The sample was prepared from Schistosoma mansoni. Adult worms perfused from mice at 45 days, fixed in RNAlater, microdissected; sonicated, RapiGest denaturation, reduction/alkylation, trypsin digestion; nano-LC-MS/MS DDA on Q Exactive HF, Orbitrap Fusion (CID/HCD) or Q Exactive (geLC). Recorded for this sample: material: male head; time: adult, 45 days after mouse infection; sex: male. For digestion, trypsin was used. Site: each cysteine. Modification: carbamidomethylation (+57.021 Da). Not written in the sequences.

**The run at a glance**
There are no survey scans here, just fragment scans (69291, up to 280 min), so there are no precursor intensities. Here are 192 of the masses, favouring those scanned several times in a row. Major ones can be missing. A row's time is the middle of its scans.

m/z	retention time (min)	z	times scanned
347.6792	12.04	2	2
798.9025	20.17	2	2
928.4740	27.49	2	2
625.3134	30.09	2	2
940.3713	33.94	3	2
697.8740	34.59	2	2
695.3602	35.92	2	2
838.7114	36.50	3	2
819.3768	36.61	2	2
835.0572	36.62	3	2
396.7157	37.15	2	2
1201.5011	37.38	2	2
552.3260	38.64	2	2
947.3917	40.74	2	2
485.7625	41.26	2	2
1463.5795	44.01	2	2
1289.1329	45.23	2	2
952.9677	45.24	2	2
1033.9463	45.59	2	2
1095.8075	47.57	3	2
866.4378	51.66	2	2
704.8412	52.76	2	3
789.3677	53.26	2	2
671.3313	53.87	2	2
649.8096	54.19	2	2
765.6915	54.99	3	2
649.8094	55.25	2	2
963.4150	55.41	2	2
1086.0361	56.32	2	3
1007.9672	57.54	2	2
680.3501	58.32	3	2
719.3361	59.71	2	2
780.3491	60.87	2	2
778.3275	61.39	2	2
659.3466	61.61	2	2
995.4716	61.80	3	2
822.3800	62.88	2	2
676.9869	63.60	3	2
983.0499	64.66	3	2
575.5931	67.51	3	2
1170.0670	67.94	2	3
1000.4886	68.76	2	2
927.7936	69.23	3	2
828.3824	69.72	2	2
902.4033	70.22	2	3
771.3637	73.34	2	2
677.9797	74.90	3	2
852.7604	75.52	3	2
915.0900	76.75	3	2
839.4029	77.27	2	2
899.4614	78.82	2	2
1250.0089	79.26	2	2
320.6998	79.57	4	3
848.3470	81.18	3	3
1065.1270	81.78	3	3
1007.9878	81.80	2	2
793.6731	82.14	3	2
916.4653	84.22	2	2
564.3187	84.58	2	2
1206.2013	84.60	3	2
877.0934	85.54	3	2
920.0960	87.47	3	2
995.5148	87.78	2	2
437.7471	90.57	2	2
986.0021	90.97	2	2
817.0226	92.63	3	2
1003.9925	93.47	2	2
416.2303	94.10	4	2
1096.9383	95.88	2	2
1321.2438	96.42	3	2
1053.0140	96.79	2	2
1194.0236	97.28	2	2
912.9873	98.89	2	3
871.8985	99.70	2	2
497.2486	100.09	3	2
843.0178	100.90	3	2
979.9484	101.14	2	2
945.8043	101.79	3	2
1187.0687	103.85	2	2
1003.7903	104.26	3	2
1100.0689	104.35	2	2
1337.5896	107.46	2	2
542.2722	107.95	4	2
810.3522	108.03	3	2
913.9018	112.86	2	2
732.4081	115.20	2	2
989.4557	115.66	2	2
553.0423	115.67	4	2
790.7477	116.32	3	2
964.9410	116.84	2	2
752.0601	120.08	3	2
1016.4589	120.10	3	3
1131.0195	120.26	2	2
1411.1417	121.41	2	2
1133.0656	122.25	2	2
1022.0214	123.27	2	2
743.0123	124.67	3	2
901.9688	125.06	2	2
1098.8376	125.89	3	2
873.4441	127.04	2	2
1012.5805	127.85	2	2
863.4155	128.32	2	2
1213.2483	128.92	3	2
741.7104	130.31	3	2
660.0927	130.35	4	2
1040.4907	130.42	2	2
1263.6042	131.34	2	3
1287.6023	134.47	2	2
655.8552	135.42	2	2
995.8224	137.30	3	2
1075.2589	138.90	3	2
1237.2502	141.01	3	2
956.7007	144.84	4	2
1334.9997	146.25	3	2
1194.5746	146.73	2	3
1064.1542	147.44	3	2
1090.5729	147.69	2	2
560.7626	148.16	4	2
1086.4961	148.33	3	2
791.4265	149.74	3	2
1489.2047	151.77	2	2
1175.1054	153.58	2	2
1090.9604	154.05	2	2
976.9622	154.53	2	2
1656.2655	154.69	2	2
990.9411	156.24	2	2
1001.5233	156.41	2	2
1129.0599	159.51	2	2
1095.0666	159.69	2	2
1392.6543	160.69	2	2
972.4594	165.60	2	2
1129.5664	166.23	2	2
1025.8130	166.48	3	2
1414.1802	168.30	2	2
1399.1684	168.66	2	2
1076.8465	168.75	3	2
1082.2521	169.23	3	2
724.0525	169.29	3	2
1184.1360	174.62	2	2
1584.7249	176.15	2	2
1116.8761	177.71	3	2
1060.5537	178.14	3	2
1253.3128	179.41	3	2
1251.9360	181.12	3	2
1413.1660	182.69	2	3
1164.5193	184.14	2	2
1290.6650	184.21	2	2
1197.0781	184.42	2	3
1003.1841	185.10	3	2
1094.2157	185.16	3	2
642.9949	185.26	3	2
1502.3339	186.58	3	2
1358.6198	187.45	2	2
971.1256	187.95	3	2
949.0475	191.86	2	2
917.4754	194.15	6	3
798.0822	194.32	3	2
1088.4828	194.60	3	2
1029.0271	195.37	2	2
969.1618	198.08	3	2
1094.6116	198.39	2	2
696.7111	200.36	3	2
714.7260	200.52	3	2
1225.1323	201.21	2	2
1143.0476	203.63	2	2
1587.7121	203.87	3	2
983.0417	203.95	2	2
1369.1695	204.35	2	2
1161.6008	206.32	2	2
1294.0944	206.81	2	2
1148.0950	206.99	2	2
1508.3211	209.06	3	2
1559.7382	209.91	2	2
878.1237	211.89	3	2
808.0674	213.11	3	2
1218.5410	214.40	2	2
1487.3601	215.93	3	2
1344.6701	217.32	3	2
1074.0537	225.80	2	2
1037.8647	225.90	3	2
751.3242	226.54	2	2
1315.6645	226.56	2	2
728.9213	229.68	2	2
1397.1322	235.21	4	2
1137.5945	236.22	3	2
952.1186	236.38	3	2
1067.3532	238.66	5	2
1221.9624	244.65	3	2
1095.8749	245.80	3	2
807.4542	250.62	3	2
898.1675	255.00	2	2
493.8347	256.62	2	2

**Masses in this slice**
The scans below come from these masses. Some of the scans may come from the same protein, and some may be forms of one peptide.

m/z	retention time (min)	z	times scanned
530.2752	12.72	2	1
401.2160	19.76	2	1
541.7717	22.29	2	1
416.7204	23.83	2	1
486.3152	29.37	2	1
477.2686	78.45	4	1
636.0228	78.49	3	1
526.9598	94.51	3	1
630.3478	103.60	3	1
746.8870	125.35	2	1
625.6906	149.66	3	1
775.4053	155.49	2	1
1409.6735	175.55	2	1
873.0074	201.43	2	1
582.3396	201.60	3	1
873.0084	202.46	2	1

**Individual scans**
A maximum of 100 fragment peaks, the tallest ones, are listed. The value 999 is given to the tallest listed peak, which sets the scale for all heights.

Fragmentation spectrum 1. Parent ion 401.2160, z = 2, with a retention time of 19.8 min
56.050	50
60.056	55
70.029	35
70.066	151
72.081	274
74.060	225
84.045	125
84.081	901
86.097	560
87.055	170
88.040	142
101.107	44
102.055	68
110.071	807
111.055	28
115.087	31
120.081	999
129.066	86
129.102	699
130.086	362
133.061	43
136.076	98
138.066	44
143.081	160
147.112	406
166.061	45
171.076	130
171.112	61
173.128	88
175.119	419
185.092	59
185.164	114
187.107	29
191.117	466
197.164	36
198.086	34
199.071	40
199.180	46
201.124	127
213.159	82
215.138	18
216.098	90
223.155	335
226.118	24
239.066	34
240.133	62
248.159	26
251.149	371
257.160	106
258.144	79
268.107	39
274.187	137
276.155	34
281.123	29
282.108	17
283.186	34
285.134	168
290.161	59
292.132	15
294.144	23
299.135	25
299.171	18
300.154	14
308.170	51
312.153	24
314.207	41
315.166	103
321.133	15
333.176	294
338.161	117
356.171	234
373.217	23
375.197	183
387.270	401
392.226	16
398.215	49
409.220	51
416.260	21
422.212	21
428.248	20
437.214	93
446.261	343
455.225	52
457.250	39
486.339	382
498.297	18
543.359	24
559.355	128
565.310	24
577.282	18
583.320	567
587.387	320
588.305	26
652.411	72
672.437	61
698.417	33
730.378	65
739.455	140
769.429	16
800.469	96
Peaks accounted for: 84.045 is immonium E-H2O; 84.081 is immonium K-NH3; 86.097 is immonium L/I; 101.107 is immonium K; 102.055 is immonium E; 110.071 is immonium H; 120.081 is immonium F; 129.102 is y1-H2O; 130.086 is y1-NH3; 147.112 is y1; 191.117 is a2; 258.144 is y2-H2O; 276.155 is y2; 300.154 is int(LGE); 308.170 is int(HLG); 315.166 is y3-H2O; 333.176 is y3; 338.161 is b3-H2O; 356.171 is b3; 398.215 is int(FHL); 428.248 is y4-H2O; 437.214 is int(HLGE); 446.261 is y4; 565.310 is y5-H2O; 583.320 is y5
Match: AFHLGEK, probability 99%
Protein: T-complex protein 1 subunit eta (A0A3Q0KPW4)

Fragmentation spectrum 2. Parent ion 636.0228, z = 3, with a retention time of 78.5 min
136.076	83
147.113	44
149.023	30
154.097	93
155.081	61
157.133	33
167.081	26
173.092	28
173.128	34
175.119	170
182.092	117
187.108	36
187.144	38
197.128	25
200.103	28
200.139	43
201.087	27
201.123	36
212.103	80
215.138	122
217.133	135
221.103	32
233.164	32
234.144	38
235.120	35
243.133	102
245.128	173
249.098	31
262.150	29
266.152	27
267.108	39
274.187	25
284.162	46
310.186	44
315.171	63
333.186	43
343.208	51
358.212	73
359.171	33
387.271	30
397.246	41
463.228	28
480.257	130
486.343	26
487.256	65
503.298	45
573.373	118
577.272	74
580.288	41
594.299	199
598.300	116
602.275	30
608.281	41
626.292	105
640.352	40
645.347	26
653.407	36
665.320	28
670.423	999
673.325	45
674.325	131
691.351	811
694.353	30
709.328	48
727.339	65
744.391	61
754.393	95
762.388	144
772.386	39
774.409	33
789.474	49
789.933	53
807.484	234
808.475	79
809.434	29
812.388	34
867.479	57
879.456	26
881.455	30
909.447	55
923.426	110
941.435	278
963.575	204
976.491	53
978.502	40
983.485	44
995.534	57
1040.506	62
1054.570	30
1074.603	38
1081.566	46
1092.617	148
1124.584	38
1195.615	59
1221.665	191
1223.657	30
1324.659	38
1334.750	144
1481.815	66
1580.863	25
Peaks accounted for: 175.119 is y1; 182.092 is b2-H2O; 200.103 is b2; 266.152 is int(PSV-H2O); 274.187 is y2; 284.162 is int(PSV); 310.186 is b3-H2O; 343.208 is b6 2+; 358.212 is int(PFL); 387.271 is y3; 397.246 is int(PSVI); 486.343 is y4; 487.256 is int(PFLE); 573.373 is y5; 653.407 is y6-NH3; 670.423 is y6; 789.474 is y7-H2O; 789.933 is y14 2+; 807.484 is y7; 963.575 is y9; 983.485 is b9-NH3; 1074.603 is y10-H2O; 1081.566 is b10-H2O; 1092.617 is y10; 1221.665 is y11; 1334.750 is y12; 1481.815 is y13
Match: QAKPFLEEGVHPSVIVR, probability 99%
Protein: T-complex protein 1 subunit eta (A0A3Q0KPW4)

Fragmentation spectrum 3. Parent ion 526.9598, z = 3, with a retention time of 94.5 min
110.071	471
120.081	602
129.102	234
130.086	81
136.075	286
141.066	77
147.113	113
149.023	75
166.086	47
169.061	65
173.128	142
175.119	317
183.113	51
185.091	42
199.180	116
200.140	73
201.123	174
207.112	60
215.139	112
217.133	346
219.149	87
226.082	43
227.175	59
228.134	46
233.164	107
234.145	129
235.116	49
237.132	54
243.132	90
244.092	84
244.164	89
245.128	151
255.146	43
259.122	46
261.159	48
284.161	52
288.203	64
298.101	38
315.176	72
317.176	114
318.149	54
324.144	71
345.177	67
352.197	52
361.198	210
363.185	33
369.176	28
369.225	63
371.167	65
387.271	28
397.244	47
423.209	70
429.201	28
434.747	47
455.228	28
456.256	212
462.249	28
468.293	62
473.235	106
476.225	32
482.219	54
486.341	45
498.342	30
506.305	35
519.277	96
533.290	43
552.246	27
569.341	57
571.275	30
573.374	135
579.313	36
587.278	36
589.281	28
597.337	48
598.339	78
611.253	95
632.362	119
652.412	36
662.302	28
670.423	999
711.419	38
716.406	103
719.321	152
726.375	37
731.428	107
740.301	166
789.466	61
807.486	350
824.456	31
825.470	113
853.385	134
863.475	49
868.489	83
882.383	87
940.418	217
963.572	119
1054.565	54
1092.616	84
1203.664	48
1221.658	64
Compared with scan 2, this peptide measures about 327.19 Da lighter. Recurring here: scan 2's y3, y4, y5, y6, y7, y9, y10 and y11.
Peaks accounted for: 110.071 is immonium H; 120.081 is immonium F; 175.119 is y1; 217.133 is a2; 245.128 is b2; 284.161 is int(PSV); 387.271 is y3; 397.244 is int(PSVI); 429.201 is int(LEEG); 455.228 is b8 2+; 486.341 is y4; 573.374 is y5; 652.412 is y6-H2O; 670.423 is y6; 789.466 is y7-H2O; 807.486 is y7; 963.572 is y9; 1092.616 is y10; 1221.658 is y11
Match: PFLEEGVHPSVIVR, probability 98%
Protein: T-complex protein 1 subunit eta (A0A3Q0KPW4)

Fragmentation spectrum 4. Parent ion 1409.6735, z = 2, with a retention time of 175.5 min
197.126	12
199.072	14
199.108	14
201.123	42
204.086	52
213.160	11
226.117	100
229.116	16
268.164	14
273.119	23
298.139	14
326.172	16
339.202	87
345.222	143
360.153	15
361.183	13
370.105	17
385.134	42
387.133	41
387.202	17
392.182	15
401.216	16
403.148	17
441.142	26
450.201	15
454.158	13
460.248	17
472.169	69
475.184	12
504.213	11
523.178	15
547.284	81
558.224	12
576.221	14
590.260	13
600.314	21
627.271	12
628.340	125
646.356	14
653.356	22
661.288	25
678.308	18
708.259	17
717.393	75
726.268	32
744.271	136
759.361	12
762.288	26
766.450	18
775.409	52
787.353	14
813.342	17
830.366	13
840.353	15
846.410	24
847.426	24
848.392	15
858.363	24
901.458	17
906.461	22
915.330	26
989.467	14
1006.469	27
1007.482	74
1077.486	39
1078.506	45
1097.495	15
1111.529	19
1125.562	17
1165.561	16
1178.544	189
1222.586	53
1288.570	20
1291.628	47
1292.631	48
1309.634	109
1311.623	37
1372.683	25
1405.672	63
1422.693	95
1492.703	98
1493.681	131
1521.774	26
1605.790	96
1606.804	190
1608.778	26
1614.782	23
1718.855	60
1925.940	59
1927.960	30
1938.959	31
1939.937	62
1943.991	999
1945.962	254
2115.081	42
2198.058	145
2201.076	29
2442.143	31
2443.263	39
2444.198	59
Peaks accounted for: 201.123 is int(IS); 226.117 is int(PQ); 268.164 is int(GIP); 273.119 is int(SQG); 339.202 is int(IPQ); 345.222 is y3; 360.153 is int(SSQG); 385.134 is b4-H2O; 403.148 is b4; 460.248 is y4; 472.169 is b5-H2O; 547.284 is y5; 628.340 is y6-H2O; 646.356 is y6; 653.356 is int(PQIISN); 717.393 is y7; 744.271 is b8-H2O; 762.288 is b8; 858.363 is b9-NH3; 1006.469 is y9; 1077.486 is y10; 1178.544 is y11; 1291.628 is y12; 1292.631 is y12 isotope; 1309.634 is b13-NH3; 1405.672 is y13; 1492.703 is y14; 1605.790 is y15; 1718.855 is y16; 1925.940 is y18-H2O; 1943.991 is y18
Match: EGTDSSQGIPQIISNITACEAVSDAVR, probability 99%
Protein: T-complex protein 1 subunit eta (A0A3Q0KPW4)

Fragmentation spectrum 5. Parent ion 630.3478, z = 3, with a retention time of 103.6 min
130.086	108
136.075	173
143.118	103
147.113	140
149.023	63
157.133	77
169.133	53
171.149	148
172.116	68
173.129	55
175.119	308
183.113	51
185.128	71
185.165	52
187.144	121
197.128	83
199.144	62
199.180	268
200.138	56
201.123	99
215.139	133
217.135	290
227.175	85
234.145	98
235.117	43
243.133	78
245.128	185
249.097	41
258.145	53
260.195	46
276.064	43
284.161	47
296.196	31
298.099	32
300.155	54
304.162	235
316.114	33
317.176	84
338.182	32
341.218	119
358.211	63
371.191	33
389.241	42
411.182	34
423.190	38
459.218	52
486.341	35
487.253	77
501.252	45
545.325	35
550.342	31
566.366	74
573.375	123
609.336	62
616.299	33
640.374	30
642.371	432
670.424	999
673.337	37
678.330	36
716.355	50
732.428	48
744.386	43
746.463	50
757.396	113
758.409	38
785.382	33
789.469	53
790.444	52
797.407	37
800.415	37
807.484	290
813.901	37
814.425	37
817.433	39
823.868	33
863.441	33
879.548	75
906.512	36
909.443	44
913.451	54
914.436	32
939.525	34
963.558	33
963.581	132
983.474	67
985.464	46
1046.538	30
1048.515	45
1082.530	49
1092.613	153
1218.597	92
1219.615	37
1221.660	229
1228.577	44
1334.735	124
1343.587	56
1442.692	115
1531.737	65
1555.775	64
Relative to scan 2, the neutral mass is about 17.03 Da lighter. Shared peaks include that scan's y4, y5, y6, y7, y9, y10, y11 and y12.
Peaks accounted for: 175.119 is y1; 284.161 is int(PSV); 316.114 is int(EEG); 358.211 is int(PFL); 486.341 is y4; 487.253 is int(PFLE); 573.375 is y5; 616.299 is int(PFLEE); 670.424 is y6; 789.469 is y7-H2O; 790.444 is y7-NH3; 797.407 is b7; 807.484 is y7; 909.443 is b8-NH3; 963.581 is y9; 983.474 is b9; 1092.613 is y10; 1219.615 is b11; 1221.660 is y11; 1334.735 is y12
Match: (pyro)-QAKPFLEEGVHPSVIVR, probability 99%
Protein: T-complex protein 1 subunit eta (A0A3Q0KPW4)

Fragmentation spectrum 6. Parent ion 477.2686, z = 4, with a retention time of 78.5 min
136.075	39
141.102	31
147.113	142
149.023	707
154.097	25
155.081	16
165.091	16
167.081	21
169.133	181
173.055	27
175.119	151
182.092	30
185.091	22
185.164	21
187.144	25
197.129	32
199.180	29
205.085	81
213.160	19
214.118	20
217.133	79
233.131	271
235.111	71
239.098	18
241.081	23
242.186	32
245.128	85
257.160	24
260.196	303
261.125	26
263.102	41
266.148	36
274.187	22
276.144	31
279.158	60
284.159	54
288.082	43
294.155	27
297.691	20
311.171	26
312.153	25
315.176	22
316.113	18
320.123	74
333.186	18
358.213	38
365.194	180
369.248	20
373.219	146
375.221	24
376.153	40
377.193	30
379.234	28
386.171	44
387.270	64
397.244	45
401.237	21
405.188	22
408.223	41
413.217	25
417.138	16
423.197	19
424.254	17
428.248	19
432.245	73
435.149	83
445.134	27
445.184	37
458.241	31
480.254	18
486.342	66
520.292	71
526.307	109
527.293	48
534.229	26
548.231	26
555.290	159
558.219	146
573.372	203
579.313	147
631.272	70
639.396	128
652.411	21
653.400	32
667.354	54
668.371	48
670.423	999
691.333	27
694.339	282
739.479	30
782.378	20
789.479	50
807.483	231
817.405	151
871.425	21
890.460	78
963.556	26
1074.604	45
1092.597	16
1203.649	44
Same neutral mass as scan 2, at another charge and at about the same time. Recurring here: that scan's y1, y2, y3, y4, y5, y6 and y7.
Peaks accounted for: 175.119 is y1; 182.092 is b2-H2O; 257.160 is y2-NH3; 266.148 is int(PSV-H2O); 274.187 is y2; 284.159 is int(PSV); 294.155 is int(GVH); 311.171 is b3-NH3; 316.113 is int(EEG); 358.213 is int(PFL); 387.270 is y3; 397.244 is int(PSVI); 408.223 is b4-NH3; 423.197 is int(EGVH); 486.342 is y4; 555.290 is b5-NH3; 573.372 is y5; 652.411 is y6-H2O; 653.400 is y6-NH3; 667.354 is b12 2+; 668.371 is b6-NH3; 670.423 is y6; 789.479 is y7-H2O; 807.483 is y7; 1074.604 is y10-H2O; 1203.649 is y11-H2O
Match: QAKPFLEEGVHPSVIVR, probability 99%
Protein: T-complex protein 1 subunit eta (A0A3Q0KPW4)
Another precursor seems to contribute: M(ox)IDFGDLK/2 at m/z 477.73, with 147.113 is y1; 260.196 is y2; 261.125 is b2; 375.221 is y3; 376.153 is b3; 432.245 is y4; 579.313 is y5; 694.339 is y6

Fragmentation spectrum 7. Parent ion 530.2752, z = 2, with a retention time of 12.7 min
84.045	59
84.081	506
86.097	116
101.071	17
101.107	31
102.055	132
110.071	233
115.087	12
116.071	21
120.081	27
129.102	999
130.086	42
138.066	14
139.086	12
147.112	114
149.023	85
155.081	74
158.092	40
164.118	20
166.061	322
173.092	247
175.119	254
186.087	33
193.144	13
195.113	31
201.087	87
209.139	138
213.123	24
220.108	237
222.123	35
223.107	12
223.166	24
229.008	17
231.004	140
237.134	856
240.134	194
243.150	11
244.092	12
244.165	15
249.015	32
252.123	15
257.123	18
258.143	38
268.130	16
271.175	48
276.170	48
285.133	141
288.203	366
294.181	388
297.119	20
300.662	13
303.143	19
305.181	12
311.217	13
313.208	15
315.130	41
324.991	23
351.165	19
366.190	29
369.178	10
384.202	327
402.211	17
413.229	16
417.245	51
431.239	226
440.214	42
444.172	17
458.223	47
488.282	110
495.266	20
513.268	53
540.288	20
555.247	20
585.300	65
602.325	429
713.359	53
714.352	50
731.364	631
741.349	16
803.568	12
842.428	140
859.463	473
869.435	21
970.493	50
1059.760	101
Peaks accounted for: 84.045 is immonium E-H2O; 84.081 is immonium K-NH3; 86.097 is immonium L/I; 101.107 is immonium K; 102.055 is immonium E; 158.092 is y1-NH3; 173.092 is a2; 175.119 is y1; 201.087 is b2; 271.175 is y2-NH3; 288.203 is y2; 297.119 is int(ENA-H2O); 315.130 is int(ENA); 366.190 is y6 2+; 417.245 is y3; 440.214 is b4-H2O; 444.172 is int(ENAE); 458.223 is b4; 488.282 is y4; 585.300 is y5-NH3; 602.325 is y5; 713.359 is y6-H2O; 731.364 is y6; 842.428 is y7-NH3; 859.463 is y7; 970.493 is y8-H2O
Match: AEKENAEIR, probability 99%
Protein: T-complex protein 1 subunit eta (A0A3Q0KPW4)

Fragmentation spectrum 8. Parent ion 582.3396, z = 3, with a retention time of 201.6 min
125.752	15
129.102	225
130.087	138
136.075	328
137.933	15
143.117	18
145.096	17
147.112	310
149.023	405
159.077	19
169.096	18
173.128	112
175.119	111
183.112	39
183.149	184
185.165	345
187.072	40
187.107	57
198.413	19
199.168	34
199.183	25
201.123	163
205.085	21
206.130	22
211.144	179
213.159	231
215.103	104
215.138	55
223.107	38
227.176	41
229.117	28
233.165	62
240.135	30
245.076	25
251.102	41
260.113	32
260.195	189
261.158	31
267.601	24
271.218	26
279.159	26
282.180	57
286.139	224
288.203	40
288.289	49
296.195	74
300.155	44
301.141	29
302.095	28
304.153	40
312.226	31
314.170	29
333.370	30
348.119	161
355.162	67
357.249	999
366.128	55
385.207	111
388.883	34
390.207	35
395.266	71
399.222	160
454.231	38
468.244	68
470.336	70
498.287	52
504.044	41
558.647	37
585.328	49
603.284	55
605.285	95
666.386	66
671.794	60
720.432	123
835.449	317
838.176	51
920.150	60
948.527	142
Peaks accounted for: 129.102 is y1-H2O; 130.087 is y1-NH3; 136.075 is immonium Y; 147.112 is y1; 159.077 is int(DA-CO); 169.096 is int(VS-H2O); 173.128 is int(SL-CO); 183.112 is int(SL-H2O); 183.149 is int(LP-CO); 185.165 is a2; 187.072 is int(DA); 187.107 is int(VS); 201.123 is int(SL); 211.144 is int(LP); 213.159 is b2; 215.103 is int(VD); 223.107 is int(SY-CO); 227.176 is int(LL); 229.117 is int(LD); 251.102 is int(SY); 260.195 is y2; 286.139 is int(VDA); 312.226 is b3; 314.170 is int(VVD); 348.119 is int(DSY-H2O); 357.249 is y3; 366.128 is int(DSY); 385.207 is int(VVDA); 470.336 is y4; 498.287 is b5; 666.386 is b7-H2O; 720.432 is y6; 835.449 is y7; 948.527 is y8
Match: LVVDAVSLLDSYLPLK, probability 99%
Protein: T-complex protein 1 subunit eta (A0A3Q0KPW4)

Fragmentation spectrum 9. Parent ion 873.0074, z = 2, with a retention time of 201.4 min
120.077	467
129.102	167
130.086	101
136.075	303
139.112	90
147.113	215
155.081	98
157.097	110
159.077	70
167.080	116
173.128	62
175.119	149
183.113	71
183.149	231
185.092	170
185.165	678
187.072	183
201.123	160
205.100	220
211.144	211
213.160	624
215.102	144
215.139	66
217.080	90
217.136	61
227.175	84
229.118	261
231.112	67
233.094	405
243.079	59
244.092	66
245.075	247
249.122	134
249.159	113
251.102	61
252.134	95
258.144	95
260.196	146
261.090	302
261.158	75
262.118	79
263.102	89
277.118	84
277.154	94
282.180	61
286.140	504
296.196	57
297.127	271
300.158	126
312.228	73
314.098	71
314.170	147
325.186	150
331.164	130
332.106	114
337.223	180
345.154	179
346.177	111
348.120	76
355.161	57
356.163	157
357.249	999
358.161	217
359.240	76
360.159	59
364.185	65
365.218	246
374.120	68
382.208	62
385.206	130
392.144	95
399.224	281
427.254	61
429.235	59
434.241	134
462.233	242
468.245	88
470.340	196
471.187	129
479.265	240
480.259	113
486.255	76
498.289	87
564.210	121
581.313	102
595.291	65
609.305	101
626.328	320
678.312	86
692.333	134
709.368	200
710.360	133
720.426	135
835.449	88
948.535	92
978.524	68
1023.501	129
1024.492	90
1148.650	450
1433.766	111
The same neutral mass as scan 8, at another charge and at about the same time. Recurring here: scan 8's b3, b5, y1, y2, y3, y6, y7 and y8.
Peaks accounted for: 129.102 is y1-H2O; 130.086 is y1-NH3; 136.075 is immonium Y; 147.113 is y1; 185.165 is a2; 213.160 is b2; 258.144 is int(AVS); 260.196 is y2; 286.140 is int(VDA); 312.228 is b3; 314.170 is int(VVD); 346.177 is int(SYL-H2O); 357.249 is y3; 364.185 is int(SYL); 385.206 is int(VVDA); 427.254 is b4; 429.235 is int(SLLD); 498.289 is b5; 720.426 is y6; 835.449 is y7; 948.535 is y8; 1148.650 is y10; 1433.766 is y13
Match: LVVDAVSLLDSYLPLK, probability 99%
Protein: T-complex protein 1 subunit eta (A0A3Q0KPW4)

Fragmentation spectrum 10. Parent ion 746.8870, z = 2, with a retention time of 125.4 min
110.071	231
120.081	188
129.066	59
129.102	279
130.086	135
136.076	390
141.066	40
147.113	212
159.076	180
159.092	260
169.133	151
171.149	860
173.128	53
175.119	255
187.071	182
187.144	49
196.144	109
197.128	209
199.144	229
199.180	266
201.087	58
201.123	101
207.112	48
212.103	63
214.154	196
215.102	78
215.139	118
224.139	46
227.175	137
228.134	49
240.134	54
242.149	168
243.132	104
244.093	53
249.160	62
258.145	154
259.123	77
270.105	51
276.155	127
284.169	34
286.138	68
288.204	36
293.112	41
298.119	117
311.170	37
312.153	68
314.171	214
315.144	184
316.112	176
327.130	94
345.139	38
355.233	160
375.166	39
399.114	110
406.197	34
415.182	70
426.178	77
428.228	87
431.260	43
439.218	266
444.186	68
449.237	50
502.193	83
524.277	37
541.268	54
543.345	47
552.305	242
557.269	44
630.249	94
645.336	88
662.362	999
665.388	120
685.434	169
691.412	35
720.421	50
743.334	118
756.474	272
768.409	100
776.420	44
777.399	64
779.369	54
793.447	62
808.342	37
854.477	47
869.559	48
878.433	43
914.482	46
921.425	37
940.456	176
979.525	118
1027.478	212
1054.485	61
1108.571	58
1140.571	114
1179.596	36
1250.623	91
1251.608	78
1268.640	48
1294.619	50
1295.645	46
Peaks accounted for: 129.102 is y1-H2O; 130.086 is y1-NH3; 136.076 is immonium Y; 147.113 is y1; 159.092 is immonium W; 171.149 is a2; 199.144 is b2; 258.145 is y2-H2O; 276.155 is y2; 286.138 is int(VDA); 314.171 is b3; 316.112 is int(DAE); 355.233 is int(QIL); 406.197 is int(LYE); 415.182 is int(VDAE); 426.178 is int(EWQ-H2O); 428.228 is int(WQI); 439.218 is y3; 444.186 is int(EWQ); 502.193 is int(DAEW); 552.305 is y4; 557.269 is int(EWQI); 665.388 is y5; 776.420 is y6-NH3; 793.447 is y6; 979.525 is y7; 1108.571 is y8; 1179.596 is y9; 1294.619 is y10
Match: VVDAEWQILYEK, probability 99%
Protein: T-complex protein 1 subunit eta (A0A3Q0KPW4)

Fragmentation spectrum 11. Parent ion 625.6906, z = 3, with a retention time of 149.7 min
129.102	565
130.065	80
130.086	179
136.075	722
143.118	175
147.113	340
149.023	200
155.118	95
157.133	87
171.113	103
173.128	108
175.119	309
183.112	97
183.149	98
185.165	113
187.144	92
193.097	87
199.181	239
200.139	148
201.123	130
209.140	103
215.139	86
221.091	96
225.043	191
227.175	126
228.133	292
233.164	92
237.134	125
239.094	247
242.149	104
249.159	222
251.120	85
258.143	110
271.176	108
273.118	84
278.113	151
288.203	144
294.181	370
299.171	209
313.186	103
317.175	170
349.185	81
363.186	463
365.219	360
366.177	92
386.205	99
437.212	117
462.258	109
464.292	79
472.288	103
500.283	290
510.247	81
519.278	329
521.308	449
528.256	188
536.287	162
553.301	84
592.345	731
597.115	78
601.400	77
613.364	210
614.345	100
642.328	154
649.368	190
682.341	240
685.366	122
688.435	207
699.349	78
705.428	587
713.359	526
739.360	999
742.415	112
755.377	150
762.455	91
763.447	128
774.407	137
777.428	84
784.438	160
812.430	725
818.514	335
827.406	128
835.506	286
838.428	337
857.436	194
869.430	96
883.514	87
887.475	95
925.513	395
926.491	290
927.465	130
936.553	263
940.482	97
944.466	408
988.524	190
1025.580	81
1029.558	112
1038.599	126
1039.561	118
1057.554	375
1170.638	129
Peaks accounted for: 129.102 is y1-H2O; 130.086 is y1-NH3; 147.113 is y1; 183.112 is y3 2+; 228.133 is int(AGV); 242.149 is int(GAL); 273.118 is int(SGGA); 294.181 is y2; 299.171 is int(GGAL); 365.219 is y3; 464.292 is y4; 472.288 is a6; 500.283 is b6; 521.308 is y5; 592.345 is y6; 613.364 is b7; 705.428 is y7; 742.415 is b8; 818.514 is y8; 857.436 is b9; 944.466 is b10; 1029.558 is a11; 1057.554 is b11; 1170.638 is b12
Match: KVSGGALEDSLLIAGVAFK, probability 99%
Protein: T-complex protein 1 subunit eta (A0A3Q0KPW4)

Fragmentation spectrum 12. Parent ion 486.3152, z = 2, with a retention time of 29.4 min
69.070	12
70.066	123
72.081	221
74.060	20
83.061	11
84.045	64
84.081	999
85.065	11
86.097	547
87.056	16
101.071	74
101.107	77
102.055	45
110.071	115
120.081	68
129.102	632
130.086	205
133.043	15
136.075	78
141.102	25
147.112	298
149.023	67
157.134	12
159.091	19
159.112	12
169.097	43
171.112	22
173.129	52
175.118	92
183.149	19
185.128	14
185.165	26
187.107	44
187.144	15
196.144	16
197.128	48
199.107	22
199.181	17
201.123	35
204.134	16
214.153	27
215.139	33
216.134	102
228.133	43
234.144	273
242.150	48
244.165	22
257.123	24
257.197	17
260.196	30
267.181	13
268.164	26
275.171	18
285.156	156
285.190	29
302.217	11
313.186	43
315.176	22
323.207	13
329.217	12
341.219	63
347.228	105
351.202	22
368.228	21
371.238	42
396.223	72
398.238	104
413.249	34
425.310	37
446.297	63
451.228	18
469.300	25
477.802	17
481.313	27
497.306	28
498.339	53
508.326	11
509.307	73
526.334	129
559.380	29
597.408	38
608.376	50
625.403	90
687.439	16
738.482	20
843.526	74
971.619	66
Peaks accounted for: 72.081 is immonium V; 84.045 is immonium Q-NH3; 84.081 is immonium K-NH3; 86.097 is immonium L/I; 101.071 is immonium Q; 101.107 is a1; 129.102 is y1-H2O; 130.086 is y1-NH3; 147.112 is y1; 169.097 is b2-NH3; 173.129 is int(LS-CO); 201.123 is int(LS); 214.153 is int(QI-CO); 215.139 is y4-NH3 2+; 216.134 is y2-H2O; 228.133 is int(VQ); 234.144 is y2; 242.150 is int(QI); 257.197 is a3; 267.181 is b3-H2O; 268.164 is b3-NH3; 285.156 is int(GVQ); 285.190 is b3; 329.217 is y3-H2O; 341.219 is int(VQI); 347.228 is y3; 396.223 is b4-NH3; 398.238 is int(GVQI); 413.249 is b4; 446.297 is y4; 477.802 is parent-NH3 2+; 498.339 is a5; 508.326 is b5-H2O; 509.307 is b5-NH3; 526.334 is b5; 559.380 is y5; 597.408 is a6; 608.376 is b6-NH3; 625.403 is b6; 687.439 is y6; 738.482 is b7; 843.526 is y8; 971.619 is parent
Match: KGVQIVLSK, probability 99%
Protein: T-complex protein 1 subunit eta (A0A3Q0KPW4)

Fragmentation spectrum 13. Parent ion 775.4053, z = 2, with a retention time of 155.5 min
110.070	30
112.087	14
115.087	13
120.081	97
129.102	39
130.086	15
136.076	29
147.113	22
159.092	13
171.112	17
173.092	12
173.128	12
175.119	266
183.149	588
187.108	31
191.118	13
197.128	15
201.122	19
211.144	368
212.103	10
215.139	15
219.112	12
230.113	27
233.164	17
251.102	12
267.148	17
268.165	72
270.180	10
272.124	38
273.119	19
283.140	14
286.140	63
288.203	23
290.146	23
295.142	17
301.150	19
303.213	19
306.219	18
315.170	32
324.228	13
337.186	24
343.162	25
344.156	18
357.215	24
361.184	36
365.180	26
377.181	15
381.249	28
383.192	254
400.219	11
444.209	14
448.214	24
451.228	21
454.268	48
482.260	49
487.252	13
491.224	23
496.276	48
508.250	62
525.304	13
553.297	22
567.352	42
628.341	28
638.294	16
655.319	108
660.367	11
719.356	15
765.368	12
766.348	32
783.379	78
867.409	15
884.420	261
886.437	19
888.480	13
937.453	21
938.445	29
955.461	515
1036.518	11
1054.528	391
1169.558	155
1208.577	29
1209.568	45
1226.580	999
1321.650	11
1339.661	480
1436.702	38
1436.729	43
Peaks accounted for: 112.087 is immonium R-NH3; 120.081 is immonium F; 171.112 is int(IG); 173.092 is int(AT); 175.119 is y1; 183.149 is a2; 191.118 is int(FA-CO); 211.144 is b2; 212.103 is int(TQ-H2O); 219.112 is int(FA); 230.113 is int(TQ); 267.148 is int(FF-CO); 268.165 is int(PIG); 272.124 is int(GDV); 273.119 is y2-NH3; 283.140 is int(ATQ-H2O); 286.140 is int(IGD); 290.146 is y2; 295.142 is int(FF); 301.150 is int(ATQ); 306.219 is b3-H2O; 324.228 is b3; 343.162 is int(GDVA); 344.156 is y3-NH3; 361.184 is y3; 377.181 is int(TQF); 381.249 is b4; 383.192 is int(PIGD); 400.219 is int(VATQ); 482.260 is int(PIGDV); 491.224 is y4-NH3; 496.276 is b5; 508.250 is y4; 553.297 is int(PIGDVA); 638.294 is y5-NH3; 655.319 is y5; 765.368 is y6-H2O; 766.348 is y6-NH3; 783.379 is y6; 884.420 is y7; 937.453 is y8-H2O; 955.461 is y8; 1036.518 is y9-H2O; 1054.528 is y9; 1169.558 is y10; 1208.577 is y11-H2O; 1226.580 is y11; 1321.650 is y12-H2O; 1339.661 is y12
Match: LPIGDVATQFFADR, probability 99%
Protein: T-complex protein 1 subunit eta (A0A3Q0KPW4)

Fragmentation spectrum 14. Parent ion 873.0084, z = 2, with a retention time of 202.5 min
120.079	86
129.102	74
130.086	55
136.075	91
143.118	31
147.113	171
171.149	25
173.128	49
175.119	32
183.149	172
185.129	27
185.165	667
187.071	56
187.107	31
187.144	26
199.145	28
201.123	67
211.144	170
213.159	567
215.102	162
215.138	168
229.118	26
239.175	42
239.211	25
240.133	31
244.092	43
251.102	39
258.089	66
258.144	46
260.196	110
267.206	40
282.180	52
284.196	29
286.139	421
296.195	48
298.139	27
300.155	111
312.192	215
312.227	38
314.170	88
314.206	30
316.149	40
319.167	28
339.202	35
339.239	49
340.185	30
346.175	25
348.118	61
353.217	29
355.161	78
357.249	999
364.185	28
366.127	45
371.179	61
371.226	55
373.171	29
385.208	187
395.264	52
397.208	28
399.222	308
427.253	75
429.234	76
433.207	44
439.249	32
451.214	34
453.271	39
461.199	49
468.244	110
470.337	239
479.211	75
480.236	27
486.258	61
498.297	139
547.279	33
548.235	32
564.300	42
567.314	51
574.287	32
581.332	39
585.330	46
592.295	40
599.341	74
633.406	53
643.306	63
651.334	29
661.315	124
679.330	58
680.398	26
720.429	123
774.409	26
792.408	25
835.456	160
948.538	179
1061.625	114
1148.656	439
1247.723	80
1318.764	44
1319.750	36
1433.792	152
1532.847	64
Same precursor as scan 9. The peaks in common include that scan's y1, y2, y3, y6, y7, y8, y10 and y13.
Peaks accounted for: 129.102 is y1-H2O; 130.086 is y1-NH3; 136.075 is immonium Y; 147.113 is y1; 171.149 is int(VV-CO); 173.128 is int(SL-CO); 183.149 is int(LP-CO); 185.165 is a2; 187.071 is int(DA); 187.107 is int(VS); 199.145 is int(VV); 201.123 is int(SL); 211.144 is int(LP); 213.159 is b2; 215.102 is int(VD); 229.118 is int(LD); 240.133 is int(AVS-H2O); 251.102 is int(SY); 258.144 is int(AVS); 260.196 is y2; 286.139 is int(VDA); 296.195 is int(SLL-H2O); 298.139 is int(LDS-H2O); 312.227 is b3; 314.170 is int(VVD); 314.206 is int(SLL); 316.149 is int(LDS); 339.239 is y3-H2O; 346.175 is int(SYL-H2O); 348.118 is int(DSY-H2O); 357.249 is y3; 364.185 is int(SYL); 366.127 is int(DSY); 371.226 is int(AVSL); 373.171 is int(DAVS); 385.208 is int(VVDA); 427.253 is b4; 429.234 is int(SLLD); 470.337 is y4; 479.211 is int(LDSY); 498.297 is b5; 633.406 is y5; 720.429 is y6; 835.456 is y7; 948.538 is y8; 1061.625 is y9; 1148.656 is y10; 1247.723 is y11; 1318.764 is y12; 1433.792 is y13; 1532.847 is y14
Match: LVVDAVSLLDSYLPLK, probability 99%
Protein: T-complex protein 1 subunit eta (A0A3Q0KPW4)

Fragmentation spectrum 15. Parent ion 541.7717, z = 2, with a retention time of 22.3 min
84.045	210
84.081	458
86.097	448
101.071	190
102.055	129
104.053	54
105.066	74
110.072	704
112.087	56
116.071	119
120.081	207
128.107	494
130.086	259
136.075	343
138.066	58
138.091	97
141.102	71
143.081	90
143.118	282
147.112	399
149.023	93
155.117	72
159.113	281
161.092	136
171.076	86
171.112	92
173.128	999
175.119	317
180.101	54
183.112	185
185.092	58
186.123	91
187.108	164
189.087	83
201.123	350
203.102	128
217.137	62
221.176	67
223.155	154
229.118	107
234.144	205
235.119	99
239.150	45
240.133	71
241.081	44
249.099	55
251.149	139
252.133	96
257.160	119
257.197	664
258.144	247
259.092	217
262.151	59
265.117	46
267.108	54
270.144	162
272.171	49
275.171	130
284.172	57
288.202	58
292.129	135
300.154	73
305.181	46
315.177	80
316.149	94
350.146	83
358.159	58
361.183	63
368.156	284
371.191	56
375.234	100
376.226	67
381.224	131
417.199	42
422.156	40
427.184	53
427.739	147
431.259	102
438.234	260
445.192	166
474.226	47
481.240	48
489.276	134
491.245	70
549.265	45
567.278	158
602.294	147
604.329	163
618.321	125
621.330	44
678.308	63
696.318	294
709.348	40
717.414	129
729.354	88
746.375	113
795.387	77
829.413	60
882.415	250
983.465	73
Peaks accounted for: 84.045 is immonium E-H2O; 84.081 is immonium K-NH3; 101.071 is immonium Q; 102.055 is immonium E; 130.086 is y1-NH3; 136.075 is immonium Y; 147.112 is y1; 173.128 is a2; 183.112 is b2-H2O; 201.123 is b2; 257.160 is y2-H2O; 258.144 is y2-NH3; 270.144 is b3-H2O; 275.171 is y2; 316.149 is int(SVE); 358.159 is int(VEE); 417.199 is int(TSVE); 422.156 is int(EEY); 438.234 is y3; 445.192 is int(SVEE); 549.265 is y4-H2O; 567.278 is y4; 678.308 is y5-H2O; 696.318 is y5; 795.387 is y6; 882.415 is y7; 983.465 is y8
Match: VTSVEEYQK, probability 99%
Protein: T-complex protein 1 subunit eta (A0A3Q0KPW4)

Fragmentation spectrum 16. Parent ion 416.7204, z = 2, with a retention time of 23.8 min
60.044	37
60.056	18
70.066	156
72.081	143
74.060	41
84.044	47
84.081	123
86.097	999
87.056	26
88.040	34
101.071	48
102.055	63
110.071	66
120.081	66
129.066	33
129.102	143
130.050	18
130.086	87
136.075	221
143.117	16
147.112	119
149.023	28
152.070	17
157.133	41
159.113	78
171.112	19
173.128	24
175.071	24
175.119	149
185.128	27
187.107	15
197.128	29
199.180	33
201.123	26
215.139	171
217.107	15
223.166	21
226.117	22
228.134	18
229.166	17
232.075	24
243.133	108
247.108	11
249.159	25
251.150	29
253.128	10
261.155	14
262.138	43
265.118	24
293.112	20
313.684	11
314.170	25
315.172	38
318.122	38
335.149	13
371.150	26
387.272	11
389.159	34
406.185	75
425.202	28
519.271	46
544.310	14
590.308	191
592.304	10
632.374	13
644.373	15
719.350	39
Peaks accounted for: 84.044 is immonium E-H2O; 86.097 is immonium L/I; 102.055 is immonium E; 157.133 is int(AI-CO); 175.119 is y1; 185.128 is int(AI); 215.139 is a2; 232.075 is int(AC); 243.133 is b2; 314.170 is b3; 318.122 is y2-NH3; 335.149 is y2; 389.159 is y3-NH3; 406.185 is y3; 519.271 is y4; 590.308 is y5; 719.350 is y6
Match: LEAIACR, probability 99%
Protein: T-complex protein 1 subunit eta (A0A3Q0KPW4)

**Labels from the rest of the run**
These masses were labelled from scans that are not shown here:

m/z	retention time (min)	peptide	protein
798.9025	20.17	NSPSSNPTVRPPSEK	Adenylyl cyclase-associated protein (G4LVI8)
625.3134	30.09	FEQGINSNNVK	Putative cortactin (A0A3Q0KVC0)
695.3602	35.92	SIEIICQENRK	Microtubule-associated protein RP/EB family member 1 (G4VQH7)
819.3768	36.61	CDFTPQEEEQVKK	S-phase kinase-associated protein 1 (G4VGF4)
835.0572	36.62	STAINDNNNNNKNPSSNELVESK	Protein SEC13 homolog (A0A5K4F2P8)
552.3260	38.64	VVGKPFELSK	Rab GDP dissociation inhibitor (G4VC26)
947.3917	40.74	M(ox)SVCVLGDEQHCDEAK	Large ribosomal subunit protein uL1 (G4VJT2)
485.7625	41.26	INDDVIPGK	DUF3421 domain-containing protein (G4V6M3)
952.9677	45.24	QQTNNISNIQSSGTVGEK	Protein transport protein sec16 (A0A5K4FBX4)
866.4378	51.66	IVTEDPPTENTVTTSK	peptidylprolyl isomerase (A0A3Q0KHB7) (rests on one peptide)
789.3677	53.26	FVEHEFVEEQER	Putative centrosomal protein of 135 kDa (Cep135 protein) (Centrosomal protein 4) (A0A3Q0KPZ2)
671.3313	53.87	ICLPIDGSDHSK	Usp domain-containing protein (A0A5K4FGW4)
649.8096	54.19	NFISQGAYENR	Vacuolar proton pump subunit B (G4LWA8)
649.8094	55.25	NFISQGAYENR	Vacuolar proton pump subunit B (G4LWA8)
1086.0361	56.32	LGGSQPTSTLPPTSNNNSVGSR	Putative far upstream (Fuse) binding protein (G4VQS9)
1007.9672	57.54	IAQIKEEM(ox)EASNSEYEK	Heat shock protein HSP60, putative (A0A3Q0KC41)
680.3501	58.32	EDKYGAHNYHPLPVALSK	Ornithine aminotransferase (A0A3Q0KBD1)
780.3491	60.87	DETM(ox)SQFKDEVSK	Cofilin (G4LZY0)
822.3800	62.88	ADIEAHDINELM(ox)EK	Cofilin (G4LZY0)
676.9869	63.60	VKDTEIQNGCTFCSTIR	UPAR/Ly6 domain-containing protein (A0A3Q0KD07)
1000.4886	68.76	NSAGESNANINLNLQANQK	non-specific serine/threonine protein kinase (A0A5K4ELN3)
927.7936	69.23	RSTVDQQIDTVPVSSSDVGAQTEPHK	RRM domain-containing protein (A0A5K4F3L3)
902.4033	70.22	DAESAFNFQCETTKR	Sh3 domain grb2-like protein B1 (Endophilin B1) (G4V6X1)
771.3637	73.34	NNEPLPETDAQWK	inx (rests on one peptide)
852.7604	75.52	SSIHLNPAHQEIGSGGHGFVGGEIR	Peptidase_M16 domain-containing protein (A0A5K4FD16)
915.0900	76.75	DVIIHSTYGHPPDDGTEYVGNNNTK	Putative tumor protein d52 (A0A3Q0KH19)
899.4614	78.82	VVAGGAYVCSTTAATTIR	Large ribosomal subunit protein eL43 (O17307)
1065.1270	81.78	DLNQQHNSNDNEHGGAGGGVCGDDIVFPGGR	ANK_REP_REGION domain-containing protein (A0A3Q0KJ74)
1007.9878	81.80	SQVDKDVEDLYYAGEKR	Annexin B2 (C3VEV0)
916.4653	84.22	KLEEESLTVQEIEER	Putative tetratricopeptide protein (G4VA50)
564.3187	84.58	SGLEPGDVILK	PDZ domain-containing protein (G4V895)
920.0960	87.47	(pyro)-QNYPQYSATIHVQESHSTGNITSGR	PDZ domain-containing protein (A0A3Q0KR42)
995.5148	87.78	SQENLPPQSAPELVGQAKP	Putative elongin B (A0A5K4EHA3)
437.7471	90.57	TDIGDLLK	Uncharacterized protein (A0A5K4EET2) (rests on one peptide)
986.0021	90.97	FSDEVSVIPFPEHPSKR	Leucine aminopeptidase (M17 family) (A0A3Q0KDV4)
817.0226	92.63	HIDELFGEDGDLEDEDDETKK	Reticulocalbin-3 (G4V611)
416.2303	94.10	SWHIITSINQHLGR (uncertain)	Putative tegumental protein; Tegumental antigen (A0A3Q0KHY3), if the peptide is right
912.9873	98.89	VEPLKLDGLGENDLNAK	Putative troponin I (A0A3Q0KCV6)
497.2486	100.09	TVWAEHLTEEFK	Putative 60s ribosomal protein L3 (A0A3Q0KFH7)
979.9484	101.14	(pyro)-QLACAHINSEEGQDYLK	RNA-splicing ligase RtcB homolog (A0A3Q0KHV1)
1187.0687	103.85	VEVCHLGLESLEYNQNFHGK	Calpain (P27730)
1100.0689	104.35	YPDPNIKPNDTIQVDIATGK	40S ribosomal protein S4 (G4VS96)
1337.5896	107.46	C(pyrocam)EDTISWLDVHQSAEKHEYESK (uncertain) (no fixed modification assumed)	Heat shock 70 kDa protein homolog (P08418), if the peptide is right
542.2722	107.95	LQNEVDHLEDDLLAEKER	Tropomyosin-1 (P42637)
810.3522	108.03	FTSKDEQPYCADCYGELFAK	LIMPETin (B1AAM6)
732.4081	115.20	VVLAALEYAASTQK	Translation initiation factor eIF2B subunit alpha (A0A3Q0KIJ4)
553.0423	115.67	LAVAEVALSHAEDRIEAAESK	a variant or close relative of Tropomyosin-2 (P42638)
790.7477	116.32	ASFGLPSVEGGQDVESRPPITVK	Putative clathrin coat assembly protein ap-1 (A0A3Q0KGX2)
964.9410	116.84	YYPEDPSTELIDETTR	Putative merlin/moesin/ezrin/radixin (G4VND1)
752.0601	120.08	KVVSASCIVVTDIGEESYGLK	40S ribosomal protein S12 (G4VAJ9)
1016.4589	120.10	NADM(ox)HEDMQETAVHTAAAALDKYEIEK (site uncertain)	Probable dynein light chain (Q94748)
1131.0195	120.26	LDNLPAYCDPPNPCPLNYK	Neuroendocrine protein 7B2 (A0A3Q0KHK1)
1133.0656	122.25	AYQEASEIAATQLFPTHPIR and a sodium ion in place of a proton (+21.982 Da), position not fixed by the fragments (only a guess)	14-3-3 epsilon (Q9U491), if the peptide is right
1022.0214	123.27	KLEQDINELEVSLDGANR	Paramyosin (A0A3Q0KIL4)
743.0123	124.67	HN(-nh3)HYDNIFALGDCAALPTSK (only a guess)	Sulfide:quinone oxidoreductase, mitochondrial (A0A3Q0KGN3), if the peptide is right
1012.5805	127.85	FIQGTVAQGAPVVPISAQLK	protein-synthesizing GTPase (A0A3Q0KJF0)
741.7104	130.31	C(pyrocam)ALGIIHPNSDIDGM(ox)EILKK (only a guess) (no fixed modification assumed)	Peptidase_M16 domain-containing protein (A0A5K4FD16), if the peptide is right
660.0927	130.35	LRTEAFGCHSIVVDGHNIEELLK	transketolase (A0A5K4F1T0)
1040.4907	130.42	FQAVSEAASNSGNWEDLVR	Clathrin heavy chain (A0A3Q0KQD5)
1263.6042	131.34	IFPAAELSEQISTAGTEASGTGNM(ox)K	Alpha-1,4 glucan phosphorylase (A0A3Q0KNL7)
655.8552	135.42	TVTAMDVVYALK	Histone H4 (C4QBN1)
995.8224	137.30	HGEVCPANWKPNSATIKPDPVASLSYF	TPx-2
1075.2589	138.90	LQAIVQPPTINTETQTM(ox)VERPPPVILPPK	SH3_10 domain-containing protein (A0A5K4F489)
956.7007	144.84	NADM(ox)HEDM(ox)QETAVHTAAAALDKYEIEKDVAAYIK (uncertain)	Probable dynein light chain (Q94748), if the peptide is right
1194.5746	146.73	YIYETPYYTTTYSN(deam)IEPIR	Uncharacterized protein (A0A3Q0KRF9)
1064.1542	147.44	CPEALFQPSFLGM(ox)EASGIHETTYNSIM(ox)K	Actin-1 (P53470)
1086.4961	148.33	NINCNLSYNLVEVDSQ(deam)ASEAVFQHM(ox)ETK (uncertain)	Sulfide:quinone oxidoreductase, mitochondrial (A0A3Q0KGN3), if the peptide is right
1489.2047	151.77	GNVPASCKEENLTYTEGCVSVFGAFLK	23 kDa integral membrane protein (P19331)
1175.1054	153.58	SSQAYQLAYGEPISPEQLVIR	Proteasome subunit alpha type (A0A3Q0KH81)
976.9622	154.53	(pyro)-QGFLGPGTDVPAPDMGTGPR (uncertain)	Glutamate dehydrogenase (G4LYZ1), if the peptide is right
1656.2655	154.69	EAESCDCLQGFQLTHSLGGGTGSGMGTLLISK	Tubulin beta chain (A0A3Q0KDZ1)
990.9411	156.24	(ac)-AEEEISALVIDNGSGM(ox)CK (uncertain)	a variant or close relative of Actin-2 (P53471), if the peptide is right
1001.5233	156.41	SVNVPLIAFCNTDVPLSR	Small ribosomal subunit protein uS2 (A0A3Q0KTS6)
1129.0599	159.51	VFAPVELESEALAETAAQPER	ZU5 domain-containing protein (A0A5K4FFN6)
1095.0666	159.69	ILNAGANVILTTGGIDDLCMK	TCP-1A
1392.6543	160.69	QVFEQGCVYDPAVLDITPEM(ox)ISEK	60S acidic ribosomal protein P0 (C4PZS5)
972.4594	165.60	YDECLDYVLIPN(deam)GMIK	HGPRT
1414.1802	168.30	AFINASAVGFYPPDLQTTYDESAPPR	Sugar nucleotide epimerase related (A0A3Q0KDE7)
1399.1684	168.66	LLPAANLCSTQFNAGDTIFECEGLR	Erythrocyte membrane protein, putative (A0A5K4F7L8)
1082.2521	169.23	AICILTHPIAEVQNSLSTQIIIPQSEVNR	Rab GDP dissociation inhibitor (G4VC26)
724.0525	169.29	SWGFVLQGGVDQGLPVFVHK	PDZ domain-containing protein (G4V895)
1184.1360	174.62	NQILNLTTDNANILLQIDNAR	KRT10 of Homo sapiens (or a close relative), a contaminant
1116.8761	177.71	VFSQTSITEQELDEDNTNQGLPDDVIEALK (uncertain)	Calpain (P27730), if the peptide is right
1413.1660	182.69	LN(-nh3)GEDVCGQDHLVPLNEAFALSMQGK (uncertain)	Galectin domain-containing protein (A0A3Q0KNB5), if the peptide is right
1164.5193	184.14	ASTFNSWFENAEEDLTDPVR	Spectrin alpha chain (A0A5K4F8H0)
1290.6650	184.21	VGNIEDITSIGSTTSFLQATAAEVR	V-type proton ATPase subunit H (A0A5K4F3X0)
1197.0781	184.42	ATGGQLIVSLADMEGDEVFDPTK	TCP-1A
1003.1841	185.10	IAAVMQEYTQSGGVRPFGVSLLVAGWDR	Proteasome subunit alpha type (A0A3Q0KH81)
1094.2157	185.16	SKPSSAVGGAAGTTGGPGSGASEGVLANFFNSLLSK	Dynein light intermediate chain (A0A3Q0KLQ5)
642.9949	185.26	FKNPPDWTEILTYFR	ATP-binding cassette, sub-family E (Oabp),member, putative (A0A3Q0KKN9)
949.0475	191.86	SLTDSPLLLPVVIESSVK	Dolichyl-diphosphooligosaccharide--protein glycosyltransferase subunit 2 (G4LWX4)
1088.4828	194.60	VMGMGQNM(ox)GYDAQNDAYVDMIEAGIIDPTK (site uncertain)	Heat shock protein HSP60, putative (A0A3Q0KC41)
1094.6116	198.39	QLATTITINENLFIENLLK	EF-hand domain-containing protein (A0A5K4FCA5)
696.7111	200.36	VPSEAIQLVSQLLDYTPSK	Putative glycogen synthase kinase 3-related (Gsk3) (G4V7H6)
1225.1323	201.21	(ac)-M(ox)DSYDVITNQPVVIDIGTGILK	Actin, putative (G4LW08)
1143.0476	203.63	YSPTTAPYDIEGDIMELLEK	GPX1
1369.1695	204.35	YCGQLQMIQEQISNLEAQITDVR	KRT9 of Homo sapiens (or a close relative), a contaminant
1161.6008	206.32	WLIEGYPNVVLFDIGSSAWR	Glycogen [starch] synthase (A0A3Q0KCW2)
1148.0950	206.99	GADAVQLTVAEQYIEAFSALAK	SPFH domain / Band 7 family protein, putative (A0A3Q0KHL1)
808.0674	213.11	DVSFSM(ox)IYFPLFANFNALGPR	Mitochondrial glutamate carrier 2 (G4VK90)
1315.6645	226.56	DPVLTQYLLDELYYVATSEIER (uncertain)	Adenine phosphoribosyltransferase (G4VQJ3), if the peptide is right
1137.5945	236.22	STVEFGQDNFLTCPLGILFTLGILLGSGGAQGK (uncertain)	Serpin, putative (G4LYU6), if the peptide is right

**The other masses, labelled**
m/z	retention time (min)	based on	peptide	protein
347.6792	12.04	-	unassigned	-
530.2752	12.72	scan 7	AEKENAEIR	T-complex protein 1 subunit eta (A0A3Q0KPW4)
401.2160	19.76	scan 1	AFHLGEK	T-complex protein 1 subunit eta (A0A3Q0KPW4)
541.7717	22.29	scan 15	VTSVEEYQK	T-complex protein 1 subunit eta (A0A3Q0KPW4)
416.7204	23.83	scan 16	LEAIACR	T-complex protein 1 subunit eta (A0A3Q0KPW4)
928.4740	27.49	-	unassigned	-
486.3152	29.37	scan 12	KGVQIVLSK	T-complex protein 1 subunit eta (A0A3Q0KPW4)
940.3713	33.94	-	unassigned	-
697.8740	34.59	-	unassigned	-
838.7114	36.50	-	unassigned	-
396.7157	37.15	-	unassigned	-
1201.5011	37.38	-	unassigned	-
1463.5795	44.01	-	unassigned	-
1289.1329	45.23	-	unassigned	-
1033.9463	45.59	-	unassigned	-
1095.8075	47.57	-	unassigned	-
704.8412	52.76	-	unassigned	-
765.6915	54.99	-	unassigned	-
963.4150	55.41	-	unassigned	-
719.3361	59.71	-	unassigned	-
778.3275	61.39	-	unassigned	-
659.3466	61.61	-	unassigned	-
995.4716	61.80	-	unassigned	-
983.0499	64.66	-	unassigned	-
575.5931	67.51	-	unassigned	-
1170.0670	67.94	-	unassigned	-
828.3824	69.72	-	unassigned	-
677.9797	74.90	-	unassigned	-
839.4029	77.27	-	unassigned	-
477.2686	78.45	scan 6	QAKPFLEEGVHPSVIVR	T-complex protein 1 subunit eta (A0A3Q0KPW4)
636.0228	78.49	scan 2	QAKPFLEEGVHPSVIVR	T-complex protein 1 subunit eta (A0A3Q0KPW4)
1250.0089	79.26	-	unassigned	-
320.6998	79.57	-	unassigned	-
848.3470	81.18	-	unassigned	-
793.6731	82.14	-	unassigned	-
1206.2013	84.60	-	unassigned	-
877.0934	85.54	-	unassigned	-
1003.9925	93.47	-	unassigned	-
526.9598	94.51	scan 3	PFLEEGVHPSVIVR	T-complex protein 1 subunit eta (A0A3Q0KPW4)
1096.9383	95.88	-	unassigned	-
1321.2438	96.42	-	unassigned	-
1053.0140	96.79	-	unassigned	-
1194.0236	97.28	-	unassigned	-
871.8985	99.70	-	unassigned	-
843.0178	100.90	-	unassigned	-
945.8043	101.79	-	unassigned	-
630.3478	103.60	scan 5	(pyro)-QAKPFLEEGVHPSVIVR	T-complex protein 1 subunit eta (A0A3Q0KPW4)
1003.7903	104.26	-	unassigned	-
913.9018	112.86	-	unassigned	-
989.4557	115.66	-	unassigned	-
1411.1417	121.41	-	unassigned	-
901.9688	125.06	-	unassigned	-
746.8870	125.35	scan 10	VVDAEWQILYEK	T-complex protein 1 subunit eta (A0A3Q0KPW4)
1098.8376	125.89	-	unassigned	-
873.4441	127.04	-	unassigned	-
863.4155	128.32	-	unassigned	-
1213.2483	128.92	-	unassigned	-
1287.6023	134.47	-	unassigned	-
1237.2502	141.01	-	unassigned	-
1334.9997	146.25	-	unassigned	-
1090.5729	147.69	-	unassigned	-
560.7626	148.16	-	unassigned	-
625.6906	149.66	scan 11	KVSGGALEDSLLIAGVAFK	T-complex protein 1 subunit eta (A0A3Q0KPW4)
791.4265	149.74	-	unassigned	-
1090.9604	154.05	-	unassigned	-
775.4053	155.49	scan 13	LPIGDVATQFFADR	T-complex protein 1 subunit eta (A0A3Q0KPW4)
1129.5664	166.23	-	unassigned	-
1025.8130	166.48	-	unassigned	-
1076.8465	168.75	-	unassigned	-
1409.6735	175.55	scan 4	EGTDSSQGIPQIISNITACEAVSDAVR	T-complex protein 1 subunit eta (A0A3Q0KPW4)
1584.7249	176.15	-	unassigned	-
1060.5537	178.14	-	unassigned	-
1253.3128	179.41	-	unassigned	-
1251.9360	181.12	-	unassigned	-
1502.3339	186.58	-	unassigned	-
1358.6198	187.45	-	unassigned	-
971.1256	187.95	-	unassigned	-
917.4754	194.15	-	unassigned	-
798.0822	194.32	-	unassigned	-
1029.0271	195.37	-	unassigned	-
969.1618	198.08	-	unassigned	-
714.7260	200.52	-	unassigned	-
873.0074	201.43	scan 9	LVVDAVSLLDSYLPLK	T-complex protein 1 subunit eta (A0A3Q0KPW4)
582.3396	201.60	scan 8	LVVDAVSLLDSYLPLK	T-complex protein 1 subunit eta (A0A3Q0KPW4)
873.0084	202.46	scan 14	LVVDAVSLLDSYLPLK	T-complex protein 1 subunit eta (A0A3Q0KPW4)
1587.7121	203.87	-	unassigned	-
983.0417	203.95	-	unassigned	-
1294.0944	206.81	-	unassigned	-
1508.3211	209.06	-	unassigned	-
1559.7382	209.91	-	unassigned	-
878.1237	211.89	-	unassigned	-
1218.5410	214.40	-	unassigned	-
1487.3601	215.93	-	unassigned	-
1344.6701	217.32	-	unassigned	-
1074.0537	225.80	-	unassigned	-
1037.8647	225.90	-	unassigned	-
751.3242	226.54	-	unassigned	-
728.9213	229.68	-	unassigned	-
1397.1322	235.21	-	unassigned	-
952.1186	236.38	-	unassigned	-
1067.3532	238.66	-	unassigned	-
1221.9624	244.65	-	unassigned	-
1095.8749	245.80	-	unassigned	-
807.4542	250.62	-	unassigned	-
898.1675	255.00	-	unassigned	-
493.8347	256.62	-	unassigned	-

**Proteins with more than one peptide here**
- Scans 1, 2, 3, 4, 5, 6, 7, 8, 9, 10, 11, 12, 13, 14, 15 and 16: 12 peptides of T-complex protein 1 subunit eta (A0A3Q0KPW4). These scans cover residues 12-38, 108-131, 137-143, 179-194, 200-218, 249-278 and 285-307 of its 542 residues.